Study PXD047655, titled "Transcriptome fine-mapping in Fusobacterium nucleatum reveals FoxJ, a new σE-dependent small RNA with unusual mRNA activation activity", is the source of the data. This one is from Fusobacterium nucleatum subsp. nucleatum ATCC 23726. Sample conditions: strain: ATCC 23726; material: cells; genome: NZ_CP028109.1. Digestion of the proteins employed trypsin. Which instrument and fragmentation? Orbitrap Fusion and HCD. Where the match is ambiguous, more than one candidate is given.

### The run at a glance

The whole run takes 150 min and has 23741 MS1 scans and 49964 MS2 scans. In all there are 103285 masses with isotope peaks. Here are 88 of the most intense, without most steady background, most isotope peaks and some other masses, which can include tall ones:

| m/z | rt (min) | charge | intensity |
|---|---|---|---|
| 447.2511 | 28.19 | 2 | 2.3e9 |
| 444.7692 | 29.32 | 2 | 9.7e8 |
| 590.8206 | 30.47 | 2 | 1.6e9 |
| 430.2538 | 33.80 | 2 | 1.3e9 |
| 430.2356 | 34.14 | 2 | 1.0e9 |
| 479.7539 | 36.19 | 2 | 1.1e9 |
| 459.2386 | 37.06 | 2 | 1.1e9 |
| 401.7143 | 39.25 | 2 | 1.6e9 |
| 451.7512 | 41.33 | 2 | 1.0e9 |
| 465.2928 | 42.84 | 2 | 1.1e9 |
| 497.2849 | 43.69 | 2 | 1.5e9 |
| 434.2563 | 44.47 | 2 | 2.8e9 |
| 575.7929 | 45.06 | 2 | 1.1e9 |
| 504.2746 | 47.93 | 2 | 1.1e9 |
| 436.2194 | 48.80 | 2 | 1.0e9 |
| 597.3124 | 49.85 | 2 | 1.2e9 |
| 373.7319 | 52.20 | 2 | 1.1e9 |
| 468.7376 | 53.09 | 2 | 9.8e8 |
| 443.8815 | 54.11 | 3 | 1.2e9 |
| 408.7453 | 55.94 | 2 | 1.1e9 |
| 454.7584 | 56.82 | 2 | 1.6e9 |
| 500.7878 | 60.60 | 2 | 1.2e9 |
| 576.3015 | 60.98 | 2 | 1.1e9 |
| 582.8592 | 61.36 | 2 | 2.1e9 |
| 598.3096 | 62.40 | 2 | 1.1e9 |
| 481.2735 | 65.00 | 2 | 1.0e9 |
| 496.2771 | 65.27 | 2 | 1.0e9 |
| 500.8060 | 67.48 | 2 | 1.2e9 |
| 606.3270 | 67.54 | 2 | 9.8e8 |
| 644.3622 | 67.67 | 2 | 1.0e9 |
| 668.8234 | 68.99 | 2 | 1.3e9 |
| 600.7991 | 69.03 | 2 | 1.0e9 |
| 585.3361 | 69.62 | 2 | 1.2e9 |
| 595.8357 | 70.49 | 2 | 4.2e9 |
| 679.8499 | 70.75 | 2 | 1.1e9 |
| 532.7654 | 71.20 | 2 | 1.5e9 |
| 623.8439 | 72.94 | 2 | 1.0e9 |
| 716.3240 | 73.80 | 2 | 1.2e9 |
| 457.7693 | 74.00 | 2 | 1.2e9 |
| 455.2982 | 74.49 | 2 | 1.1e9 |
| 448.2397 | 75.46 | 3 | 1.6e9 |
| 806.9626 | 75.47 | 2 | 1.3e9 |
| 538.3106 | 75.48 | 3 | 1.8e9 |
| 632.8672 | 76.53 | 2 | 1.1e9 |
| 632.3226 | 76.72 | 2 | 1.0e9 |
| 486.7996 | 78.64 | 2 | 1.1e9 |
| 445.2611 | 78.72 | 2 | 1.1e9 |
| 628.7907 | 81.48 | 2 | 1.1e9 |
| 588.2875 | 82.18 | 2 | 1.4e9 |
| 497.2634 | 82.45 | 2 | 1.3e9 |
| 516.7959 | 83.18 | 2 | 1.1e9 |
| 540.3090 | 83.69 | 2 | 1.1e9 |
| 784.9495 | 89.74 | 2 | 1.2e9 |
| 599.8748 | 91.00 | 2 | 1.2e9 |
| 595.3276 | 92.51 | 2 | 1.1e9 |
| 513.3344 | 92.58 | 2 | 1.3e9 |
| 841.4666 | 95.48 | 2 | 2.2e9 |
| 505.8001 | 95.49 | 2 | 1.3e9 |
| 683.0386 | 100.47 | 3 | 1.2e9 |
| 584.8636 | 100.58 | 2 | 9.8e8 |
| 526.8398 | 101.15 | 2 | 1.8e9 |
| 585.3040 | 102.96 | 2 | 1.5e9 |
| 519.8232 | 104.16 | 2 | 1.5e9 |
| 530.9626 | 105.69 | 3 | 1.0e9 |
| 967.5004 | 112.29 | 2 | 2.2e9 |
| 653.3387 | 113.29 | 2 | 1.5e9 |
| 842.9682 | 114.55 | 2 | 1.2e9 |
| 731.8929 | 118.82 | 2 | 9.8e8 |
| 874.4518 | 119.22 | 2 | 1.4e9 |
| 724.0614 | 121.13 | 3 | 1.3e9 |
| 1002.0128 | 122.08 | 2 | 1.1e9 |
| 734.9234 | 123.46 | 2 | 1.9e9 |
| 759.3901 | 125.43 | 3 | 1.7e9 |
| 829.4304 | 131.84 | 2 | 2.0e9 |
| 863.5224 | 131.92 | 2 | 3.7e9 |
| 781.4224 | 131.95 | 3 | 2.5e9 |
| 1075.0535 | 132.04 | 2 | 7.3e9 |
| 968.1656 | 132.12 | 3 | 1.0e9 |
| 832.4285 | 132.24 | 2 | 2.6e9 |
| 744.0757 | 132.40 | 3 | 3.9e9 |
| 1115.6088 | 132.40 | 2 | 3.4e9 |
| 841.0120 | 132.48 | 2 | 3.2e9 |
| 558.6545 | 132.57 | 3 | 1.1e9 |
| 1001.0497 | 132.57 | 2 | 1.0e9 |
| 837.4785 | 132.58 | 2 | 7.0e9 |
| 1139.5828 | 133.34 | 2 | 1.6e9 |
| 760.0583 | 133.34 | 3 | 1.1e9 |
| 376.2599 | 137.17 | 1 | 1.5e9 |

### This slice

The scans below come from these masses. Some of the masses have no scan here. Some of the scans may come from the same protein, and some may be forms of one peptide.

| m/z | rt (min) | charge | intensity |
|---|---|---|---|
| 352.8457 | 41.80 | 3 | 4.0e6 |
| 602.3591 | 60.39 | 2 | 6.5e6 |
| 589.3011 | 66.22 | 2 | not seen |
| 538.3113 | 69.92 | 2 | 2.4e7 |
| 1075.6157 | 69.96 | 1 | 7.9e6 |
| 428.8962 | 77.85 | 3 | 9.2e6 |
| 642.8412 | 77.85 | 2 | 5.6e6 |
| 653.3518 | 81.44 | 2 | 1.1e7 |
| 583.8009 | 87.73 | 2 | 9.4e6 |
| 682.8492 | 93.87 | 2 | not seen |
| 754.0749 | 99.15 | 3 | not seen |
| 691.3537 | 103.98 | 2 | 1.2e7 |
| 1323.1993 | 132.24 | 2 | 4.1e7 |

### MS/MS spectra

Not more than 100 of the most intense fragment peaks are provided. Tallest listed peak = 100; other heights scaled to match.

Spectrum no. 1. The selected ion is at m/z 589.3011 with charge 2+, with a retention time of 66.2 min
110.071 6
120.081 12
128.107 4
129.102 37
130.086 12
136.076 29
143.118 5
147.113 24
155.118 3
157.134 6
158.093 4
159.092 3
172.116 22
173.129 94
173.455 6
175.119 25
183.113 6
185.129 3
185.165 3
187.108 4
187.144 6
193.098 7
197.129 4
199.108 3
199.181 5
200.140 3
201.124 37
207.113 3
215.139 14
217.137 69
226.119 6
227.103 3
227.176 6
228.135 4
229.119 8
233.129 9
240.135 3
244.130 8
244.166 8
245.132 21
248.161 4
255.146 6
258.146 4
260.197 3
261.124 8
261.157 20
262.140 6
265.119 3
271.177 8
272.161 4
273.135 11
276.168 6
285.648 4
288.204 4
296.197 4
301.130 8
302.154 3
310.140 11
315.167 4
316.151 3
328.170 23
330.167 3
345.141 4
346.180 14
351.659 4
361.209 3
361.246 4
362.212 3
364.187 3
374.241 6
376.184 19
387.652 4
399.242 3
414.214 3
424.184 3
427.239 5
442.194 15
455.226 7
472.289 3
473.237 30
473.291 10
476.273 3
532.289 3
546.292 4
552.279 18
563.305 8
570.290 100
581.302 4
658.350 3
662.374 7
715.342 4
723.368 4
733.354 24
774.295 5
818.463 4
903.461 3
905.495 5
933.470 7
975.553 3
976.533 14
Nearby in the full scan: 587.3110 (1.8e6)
Likeliest peptide: MITVYPPN(+0.98)GGK, high
Protein: Heptosyltransferase (HMPREF0397_0426, D5RB41)
Peak annotations:
y1-H2O: 129.10
y1-NH3: 130.09
Y immonium: 136.08
y1: 147.11
y2-NH3: 187.11
a2: 217.14
y3-NH3: 244.13
b2: 245.13
y3: 261.16
y6²⁺: 285.65
int(PPN(+0.98)): 310.14
b3-H2O: 328.17
b3: 346.18
int(TVY): 364.19
y4: 376.18
int(PPN(+0.98)GG): 424.18
b4-H2O: 427.24
y5: 473.24
y6: 570.29
y7: 733.35
y9: 933.47

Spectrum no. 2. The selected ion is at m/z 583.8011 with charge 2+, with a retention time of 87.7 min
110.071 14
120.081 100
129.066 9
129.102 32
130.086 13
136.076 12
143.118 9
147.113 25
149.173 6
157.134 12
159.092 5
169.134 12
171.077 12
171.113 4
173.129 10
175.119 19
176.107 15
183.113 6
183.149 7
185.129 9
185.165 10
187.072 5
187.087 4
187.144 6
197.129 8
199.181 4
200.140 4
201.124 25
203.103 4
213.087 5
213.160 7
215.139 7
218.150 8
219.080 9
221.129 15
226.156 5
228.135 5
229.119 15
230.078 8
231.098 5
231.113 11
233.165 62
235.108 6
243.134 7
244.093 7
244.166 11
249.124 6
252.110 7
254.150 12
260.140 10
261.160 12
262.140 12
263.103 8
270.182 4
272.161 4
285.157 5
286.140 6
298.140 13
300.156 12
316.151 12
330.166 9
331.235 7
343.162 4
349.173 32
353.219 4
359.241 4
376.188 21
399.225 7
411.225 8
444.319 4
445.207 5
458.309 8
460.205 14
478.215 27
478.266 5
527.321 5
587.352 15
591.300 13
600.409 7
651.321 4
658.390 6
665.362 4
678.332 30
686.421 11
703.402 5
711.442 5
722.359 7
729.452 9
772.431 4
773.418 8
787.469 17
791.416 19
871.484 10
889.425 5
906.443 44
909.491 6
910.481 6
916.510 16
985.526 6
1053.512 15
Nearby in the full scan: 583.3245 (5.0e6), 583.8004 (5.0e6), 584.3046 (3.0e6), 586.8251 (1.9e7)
Likeliest peptide: LFDLSIESDK, high
Protein: Heptosyltransferase (HMPREF0397_0426, D5RB41)
Peak annotations:
F immonium: 120.08
y1-H2O: 129.10
y1-NH3: 130.09
y1: 147.11
a2: 233.17
b2: 261.16
y2: 262.14
int(DLS-H2O): 298.14
int(DLS): 316.15
int(SIE): 330.17
y3: 349.17
b3: 376.19
y4-H2O: 460.21
y4: 478.22
y5: 591.30
y6: 678.33
y7: 791.42
y8-NH3: 889.43
y8: 906.44
y9: 1053.51

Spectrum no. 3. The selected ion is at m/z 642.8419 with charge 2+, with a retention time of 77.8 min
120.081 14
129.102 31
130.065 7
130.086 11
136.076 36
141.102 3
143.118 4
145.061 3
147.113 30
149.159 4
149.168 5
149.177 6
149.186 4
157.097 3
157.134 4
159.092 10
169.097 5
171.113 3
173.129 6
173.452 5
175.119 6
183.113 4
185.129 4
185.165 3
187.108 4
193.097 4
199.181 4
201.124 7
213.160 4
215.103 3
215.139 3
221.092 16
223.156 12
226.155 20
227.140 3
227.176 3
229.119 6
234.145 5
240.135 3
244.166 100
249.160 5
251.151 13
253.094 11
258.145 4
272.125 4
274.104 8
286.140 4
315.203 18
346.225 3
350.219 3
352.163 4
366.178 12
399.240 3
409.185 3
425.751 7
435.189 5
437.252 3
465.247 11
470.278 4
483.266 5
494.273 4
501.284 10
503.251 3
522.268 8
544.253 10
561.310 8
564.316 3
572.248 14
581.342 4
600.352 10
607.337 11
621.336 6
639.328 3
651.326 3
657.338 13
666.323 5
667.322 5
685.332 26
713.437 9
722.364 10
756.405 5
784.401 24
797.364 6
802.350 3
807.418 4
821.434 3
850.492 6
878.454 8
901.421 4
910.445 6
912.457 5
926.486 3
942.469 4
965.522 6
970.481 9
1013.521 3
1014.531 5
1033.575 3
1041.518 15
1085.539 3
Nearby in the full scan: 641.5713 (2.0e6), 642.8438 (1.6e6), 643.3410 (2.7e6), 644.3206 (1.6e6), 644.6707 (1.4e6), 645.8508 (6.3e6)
Likeliest peptide: YGVDHLVWAPK, high
Protein: Heptosyltransferase (HMPREF0397_0426, D5RB41)
Peak annotations:
y1-H2O: 129.10
y1-NH3: 130.09
Y immonium: 136.08
int(AP-CO): 141.10
y1: 147.11
int(GV): 157.10
W immonium: 159.09
int(AP): 169.10
int(LV-CO): 185.17
int(VD-CO): 187.11
a2: 193.10
int(LV): 213.16
int(VD): 215.10
b2: 221.09
int(HL-CO): 223.16
y2-H2O: 226.16
y2-NH3: 227.14
y2: 244.17
int(HL): 251.15
int(DH): 253.09
int(GVD): 272.13
y3: 315.20
int(HLV): 350.22
int(VDH): 352.16
int(DHL): 366.18
int(LVW): 399.24
int(GVDH): 409.19
y7²⁺: 425.75
b4: 435.19
int(VDHL): 465.25
int(LVWA): 470.28
y8²⁺: 483.27
y4: 501.28
a5: 544.25
y10²⁺: 561.31
b5: 572.25
y5: 600.35
a6: 657.34
b6-H2O: 667.32
b6: 685.33
y6: 713.44
a7: 756.41
b7: 784.40
y7: 850.49
y8: 965.52
b8: 970.48
a9: 1013.52
b9: 1041.52

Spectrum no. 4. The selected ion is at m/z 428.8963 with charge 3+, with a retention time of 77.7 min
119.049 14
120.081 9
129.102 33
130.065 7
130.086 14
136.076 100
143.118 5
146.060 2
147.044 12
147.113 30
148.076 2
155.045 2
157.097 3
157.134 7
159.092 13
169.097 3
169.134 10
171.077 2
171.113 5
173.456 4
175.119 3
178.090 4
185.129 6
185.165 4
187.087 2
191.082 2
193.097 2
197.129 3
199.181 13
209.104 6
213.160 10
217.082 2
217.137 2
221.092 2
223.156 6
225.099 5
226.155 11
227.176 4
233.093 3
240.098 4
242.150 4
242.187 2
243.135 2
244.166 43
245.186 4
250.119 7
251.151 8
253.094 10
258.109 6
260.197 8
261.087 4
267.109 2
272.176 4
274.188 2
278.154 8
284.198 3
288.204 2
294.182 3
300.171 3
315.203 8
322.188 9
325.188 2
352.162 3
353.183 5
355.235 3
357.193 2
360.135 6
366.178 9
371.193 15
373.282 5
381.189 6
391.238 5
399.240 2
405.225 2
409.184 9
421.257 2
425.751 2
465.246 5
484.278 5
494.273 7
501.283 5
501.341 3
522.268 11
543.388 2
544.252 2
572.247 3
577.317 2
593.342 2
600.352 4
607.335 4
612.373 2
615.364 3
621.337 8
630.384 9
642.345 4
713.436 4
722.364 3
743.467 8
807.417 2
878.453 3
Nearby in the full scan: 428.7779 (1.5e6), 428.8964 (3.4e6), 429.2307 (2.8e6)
Same neutral mass as scan 3, in a different charge state and at about the same time. Shared peaks include that scan's b5, y1, y2, y3, y4, y5, y6 and y7²⁺.
Likeliest peptide: YGVDHLVWAPK, high
Protein: Heptosyltransferase (HMPREF0397_0426, D5RB41)
Peak annotations:
y1-H2O: 129.10
y1-NH3: 130.09
Y immonium: 136.08
y1: 147.11
W immonium: 159.09
a2: 193.10
b2: 221.09
y2-H2O: 226.16
y2: 244.17
y3: 315.20
int(VDH): 352.16
int(VWA): 357.19
int(DHL): 366.18
int(LVW): 399.24
int(GVDH): 409.18
y7²⁺: 425.75
int(VDHL): 465.25
y4: 501.28
a5: 544.25
b5: 572.25
y5: 600.35
y6: 713.44

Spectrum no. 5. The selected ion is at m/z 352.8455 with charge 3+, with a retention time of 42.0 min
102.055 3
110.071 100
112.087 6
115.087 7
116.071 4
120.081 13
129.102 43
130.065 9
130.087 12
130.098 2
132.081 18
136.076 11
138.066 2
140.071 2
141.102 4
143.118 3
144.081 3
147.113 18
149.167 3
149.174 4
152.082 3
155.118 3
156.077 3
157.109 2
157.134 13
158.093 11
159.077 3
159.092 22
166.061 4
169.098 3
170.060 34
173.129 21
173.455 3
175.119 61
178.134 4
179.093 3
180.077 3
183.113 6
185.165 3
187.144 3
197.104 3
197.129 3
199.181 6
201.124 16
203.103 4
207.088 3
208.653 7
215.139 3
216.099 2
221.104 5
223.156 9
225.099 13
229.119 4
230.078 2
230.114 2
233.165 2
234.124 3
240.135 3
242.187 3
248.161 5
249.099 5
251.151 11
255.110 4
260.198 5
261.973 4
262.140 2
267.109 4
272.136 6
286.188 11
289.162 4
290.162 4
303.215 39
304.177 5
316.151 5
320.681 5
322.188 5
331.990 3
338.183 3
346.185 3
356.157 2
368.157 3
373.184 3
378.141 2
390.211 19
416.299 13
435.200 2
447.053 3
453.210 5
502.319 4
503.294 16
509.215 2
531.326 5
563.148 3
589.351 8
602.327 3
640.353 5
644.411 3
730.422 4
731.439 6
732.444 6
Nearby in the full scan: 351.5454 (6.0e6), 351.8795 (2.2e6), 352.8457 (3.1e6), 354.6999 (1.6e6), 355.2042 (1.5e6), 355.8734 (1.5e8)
Likeliest peptide: WTEHITNR, high
Protein: Heptosyltransferase (HMPREF0397_0426, D5RB41)
Peak annotations:
E immonium: 102.06
H immonium: 110.07
R-NH3 immonium: 112.09
y1-H2O: 157.11
y1-NH3: 158.09
W immonium: 159.09
y1: 175.12
y2-NH3: 272.14
y2: 289.16
y5²⁺: 320.68
int(TEH): 368.16
y3-NH3: 373.18
y3: 390.21
y4: 503.29
y5: 640.35

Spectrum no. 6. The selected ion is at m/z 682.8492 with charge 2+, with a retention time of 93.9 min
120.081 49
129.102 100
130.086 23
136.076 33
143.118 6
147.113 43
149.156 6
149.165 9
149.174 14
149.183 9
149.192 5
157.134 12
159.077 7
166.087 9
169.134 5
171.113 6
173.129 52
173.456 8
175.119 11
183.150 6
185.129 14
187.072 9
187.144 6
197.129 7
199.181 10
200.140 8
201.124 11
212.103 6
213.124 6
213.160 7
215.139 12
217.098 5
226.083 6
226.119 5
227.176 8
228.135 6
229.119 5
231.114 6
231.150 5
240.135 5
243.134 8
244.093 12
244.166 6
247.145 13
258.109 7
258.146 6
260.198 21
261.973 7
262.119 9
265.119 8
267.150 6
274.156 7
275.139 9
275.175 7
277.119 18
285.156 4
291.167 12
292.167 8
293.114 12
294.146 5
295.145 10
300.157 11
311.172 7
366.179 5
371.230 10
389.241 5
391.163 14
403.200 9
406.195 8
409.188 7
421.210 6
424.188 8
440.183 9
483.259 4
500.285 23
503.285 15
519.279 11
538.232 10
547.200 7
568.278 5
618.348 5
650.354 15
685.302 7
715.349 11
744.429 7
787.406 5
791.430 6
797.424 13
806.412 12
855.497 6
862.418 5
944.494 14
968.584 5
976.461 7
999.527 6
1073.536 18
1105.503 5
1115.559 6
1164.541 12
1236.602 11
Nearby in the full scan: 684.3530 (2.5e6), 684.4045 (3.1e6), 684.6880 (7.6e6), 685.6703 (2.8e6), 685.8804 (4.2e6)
Likeliest peptide: KYEFFFNEIK, high
Protein: Heptosyltransferase (HMPREF0397_0426, D5RB41)
Peak annotations:
F immonium: 120.08
y1-H2O: 129.10
y1-NH3: 130.09
Y immonium: 136.08
y1: 147.11
y2: 260.20
b2-H2O: 274.16
b2-NH3: 275.14
b2: 292.17
y3-H2O: 371.23
y3: 389.24
int(FNE): 391.16
b3-H2O: 403.20
int(FFN): 409.19
b3: 421.21
int(EFF): 424.19
int(YEF): 440.18
y4: 503.29
int(FFNE): 538.23
b4: 568.28
y5: 650.35
b5: 715.35
y6: 797.42
b6: 862.42
y7: 944.49
b7: 976.46
y8: 1073.54
b8: 1105.50
y9: 1236.60

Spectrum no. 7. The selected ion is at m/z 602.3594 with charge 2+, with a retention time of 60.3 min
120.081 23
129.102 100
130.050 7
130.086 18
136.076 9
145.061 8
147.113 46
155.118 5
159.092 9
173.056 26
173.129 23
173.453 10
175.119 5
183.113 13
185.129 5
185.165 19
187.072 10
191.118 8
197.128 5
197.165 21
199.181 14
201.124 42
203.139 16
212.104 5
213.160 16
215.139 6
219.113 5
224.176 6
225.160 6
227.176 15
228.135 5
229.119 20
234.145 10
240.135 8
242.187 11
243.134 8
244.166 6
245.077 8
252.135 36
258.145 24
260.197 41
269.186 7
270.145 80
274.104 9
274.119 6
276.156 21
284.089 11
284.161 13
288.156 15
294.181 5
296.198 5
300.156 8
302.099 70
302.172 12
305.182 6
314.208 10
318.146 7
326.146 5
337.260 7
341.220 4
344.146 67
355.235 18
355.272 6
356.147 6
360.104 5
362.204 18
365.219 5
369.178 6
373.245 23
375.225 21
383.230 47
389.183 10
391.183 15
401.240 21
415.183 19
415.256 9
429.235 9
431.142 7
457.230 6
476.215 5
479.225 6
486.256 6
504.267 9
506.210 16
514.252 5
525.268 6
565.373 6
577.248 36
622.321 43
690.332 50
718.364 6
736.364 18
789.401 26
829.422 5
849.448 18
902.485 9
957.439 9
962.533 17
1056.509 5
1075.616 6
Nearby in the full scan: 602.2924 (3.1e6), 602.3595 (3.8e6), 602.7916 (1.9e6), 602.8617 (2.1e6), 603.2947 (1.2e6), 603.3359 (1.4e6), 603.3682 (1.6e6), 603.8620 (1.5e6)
Likeliest peptide: KLILNPYGASK, high
Protein: Heptosyltransferase (HMPREF0397_0426, D5RB41)
Peak annotations:
y1-H2O: 129.10
y1-NH3: 130.09
Y immonium: 136.08
y1: 147.11
b2-H2O: 224.18
b2-NH3: 225.16
y2: 234.15
b2: 242.19
y3-NH3: 288.16
y3: 305.18
b3-H2O: 337.26
b3: 355.27
y4: 362.20
y5: 525.27
b5-NH3: 565.37
y6: 622.32
y7: 736.36
y8: 849.45
y9: 962.53
y10: 1075.62

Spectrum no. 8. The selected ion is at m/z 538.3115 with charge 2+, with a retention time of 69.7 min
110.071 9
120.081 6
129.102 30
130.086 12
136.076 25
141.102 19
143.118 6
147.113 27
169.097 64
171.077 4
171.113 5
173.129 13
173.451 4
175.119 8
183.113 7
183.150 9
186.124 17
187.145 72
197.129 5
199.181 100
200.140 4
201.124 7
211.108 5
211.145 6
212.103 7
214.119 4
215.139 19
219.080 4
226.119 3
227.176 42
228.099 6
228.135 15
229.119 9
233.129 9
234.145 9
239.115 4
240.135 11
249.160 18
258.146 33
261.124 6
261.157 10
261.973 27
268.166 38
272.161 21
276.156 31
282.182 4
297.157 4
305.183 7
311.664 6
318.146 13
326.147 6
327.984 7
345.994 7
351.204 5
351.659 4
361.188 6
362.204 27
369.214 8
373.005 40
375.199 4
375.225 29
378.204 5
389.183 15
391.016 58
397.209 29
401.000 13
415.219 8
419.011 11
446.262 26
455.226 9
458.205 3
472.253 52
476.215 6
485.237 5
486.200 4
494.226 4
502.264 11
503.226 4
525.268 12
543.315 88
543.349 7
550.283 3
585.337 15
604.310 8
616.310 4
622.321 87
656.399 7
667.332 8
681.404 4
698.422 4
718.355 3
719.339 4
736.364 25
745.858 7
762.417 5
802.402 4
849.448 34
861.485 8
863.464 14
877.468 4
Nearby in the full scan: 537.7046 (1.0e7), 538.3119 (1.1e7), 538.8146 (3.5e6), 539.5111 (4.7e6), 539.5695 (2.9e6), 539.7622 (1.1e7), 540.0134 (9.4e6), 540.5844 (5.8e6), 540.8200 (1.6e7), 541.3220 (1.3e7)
Compared with scan 7, this peptide measures about 128.10 Da lighter. The peaks in common include scan 7's y1, y2, y3, y4, y5, y6, y7 and y8. Moved by the same mass: that scan's b3 to 227.18 (b2 here).
Likeliest peptide: LILNPYGASK, high
Protein: Heptosyltransferase (HMPREF0397_0426, D5RB41)
Peak annotations:
y1-H2O: 129.10
y1-NH3: 130.09
Y immonium: 136.08
y1: 147.11
a2: 199.18
b2: 227.18
y2: 234.15
y3: 305.18
y6²⁺: 311.66
int(PYG): 318.15
y4: 362.20
int(PYGA): 389.18
int(PYGAS): 476.22
y5: 525.27
y6-H2O: 604.31
y6: 622.32
y7-H2O: 718.36
y7-NH3: 719.34
y7: 736.36
y8: 849.45

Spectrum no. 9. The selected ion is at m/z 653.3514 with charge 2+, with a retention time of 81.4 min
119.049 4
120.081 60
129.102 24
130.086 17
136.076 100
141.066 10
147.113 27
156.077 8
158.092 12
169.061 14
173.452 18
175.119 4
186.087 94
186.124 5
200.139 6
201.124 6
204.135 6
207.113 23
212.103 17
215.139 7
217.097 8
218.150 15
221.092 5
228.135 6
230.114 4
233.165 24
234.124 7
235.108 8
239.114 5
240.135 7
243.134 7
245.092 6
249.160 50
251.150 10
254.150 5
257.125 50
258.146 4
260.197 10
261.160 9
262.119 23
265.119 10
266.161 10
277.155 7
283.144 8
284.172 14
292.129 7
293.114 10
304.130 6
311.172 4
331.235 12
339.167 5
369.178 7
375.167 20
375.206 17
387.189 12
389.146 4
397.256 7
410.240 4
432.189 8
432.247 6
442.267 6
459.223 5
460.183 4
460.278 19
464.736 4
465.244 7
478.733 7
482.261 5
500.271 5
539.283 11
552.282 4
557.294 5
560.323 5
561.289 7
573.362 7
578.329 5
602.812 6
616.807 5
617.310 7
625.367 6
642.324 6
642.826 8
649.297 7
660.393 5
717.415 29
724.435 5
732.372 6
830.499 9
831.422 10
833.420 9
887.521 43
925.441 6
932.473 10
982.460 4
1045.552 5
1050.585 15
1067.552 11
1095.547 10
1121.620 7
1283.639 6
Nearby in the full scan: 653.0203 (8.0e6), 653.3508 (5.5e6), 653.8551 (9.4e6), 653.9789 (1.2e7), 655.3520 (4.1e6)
Likeliest peptide: KMITVYPPNGGK with an M+1 precursor, low
Protein: Heptosyltransferase (HMPREF0397_0426, D5RB41), if the peptide is right
Peak annotations:
y1-H2O: 129.10
y1-NH3: 130.09
Y immonium: 136.08
y1: 147.11
y2-H2O: 186.12
y2: 204.14
y3: 261.16
y6-NH3: 552.28
y7: 732.37
y8: 831.42
y9: 932.47
y10: 1045.55

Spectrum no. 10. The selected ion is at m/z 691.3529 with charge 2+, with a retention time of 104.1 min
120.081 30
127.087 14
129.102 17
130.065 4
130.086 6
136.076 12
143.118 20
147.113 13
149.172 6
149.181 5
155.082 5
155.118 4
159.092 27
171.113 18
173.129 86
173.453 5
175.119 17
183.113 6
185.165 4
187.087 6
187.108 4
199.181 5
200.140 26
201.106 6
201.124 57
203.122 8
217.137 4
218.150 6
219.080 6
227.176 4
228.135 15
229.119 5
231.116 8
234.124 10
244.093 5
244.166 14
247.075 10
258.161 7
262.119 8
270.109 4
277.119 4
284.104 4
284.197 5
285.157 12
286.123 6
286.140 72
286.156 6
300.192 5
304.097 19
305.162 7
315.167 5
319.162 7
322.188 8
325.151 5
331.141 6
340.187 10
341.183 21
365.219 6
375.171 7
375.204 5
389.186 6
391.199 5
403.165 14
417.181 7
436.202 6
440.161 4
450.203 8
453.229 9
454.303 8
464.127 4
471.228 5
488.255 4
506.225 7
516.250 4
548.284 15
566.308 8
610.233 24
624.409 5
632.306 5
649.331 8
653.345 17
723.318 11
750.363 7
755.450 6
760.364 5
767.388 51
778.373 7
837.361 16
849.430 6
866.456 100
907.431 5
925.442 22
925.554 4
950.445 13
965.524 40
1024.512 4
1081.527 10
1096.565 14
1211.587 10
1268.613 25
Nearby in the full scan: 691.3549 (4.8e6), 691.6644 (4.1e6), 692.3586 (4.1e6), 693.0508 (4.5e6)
Likeliest peptide: IGDMVVNSLMFR, high
Protein: Heptosyltransferase (HMPREF0397_0426, D5RB41)
Peak annotations:
F immonium: 120.08
a2: 143.12
b2: 171.11
y1: 175.12
b3: 286.14
int(GDM): 304.10
y2-NH3: 305.16
int(NSL): 315.17
y2: 322.19
a4: 389.19
int(GDMV): 403.17
b4: 417.18
y3-NH3: 436.20
y3: 453.23
a5: 488.26
b5: 516.25
y4: 566.31
y5: 653.35
y6-NH3: 750.36
y6: 767.39
y7-NH3: 849.43
y7: 866.46
y8: 965.52
y9: 1096.57
y10: 1211.59
y11: 1268.61

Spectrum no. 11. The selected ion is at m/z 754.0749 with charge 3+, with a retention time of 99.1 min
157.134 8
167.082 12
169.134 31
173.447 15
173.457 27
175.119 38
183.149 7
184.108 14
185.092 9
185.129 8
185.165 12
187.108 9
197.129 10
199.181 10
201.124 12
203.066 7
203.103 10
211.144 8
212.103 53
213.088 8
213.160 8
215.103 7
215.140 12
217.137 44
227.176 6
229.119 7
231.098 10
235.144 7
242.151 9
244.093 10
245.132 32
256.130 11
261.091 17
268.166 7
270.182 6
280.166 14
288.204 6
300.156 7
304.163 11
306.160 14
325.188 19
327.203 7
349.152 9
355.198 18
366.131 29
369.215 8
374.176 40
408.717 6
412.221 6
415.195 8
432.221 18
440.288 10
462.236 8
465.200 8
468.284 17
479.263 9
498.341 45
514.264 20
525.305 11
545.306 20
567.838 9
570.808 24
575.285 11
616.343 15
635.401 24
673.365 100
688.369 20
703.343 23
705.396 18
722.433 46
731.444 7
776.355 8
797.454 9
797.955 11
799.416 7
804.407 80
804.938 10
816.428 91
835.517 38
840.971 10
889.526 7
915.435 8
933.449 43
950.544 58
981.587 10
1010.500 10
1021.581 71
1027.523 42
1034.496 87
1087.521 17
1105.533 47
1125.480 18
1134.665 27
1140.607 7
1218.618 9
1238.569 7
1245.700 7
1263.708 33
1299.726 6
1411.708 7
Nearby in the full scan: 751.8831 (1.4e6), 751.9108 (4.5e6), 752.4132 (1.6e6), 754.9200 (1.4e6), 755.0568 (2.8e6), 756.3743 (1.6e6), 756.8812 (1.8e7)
Likeliest peptide: SDYVISPDTSIVHIASALNKK with an M+2 precursor, low
Protein: Heptosyltransferase (HMPREF0397_0426, D5RB41), if the peptide is right
Peak annotations:
b2: 203.07
b3: 366.13
b4: 465.20
y7: 731.44
y15²⁺: 797.45
y15²⁺ 13C: 797.96
y16²⁺: 840.97
y9: 981.59

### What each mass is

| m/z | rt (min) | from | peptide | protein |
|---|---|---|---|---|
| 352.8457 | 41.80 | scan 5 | WTEHITNR | Heptosyltransferase (D5RB41) |
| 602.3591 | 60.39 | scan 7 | KLILNPYGASK | Heptosyltransferase (D5RB41) |
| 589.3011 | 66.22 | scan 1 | MITVYPPN(+0.98)GGK | Heptosyltransferase (D5RB41) |
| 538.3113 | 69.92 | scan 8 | LILNPYGASK | Heptosyltransferase (D5RB41) |
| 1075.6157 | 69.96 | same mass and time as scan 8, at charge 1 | LILNPYGASK | Heptosyltransferase (D5RB41) |
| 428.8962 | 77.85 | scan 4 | YGVDHLVWAPK | Heptosyltransferase (D5RB41) |
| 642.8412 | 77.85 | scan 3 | YGVDHLVWAPK | Heptosyltransferase (D5RB41) |
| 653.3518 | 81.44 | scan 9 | KMITVYPPNGGK with an M+1 precursor (uncertain) | Heptosyltransferase (D5RB41), if the peptide is right |
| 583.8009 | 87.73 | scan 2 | LFDLSIESDK | Heptosyltransferase (D5RB41) |
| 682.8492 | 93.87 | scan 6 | KYEFFFNEIK | Heptosyltransferase (D5RB41) |
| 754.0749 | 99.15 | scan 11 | SDYVISPDTSIVHIASALNKK with an M+2 precursor (uncertain) | Heptosyltransferase (D5RB41), if the peptide is right |
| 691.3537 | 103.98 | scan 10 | IGDMVVNSLMFR | Heptosyltransferase (D5RB41) |
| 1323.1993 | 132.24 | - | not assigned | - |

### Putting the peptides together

- Scans 1, 2, 3, 4, 5, 6, 7, 8 and 10: 8 peptides of Heptosyltransferase (HMPREF0397_0426, D5RB41). These scans cover residues 60-71, 161-170, 174-181, 209-218, 222-232 and 317-338 of its 379 residues. Scans 9 and 11 may belong here too.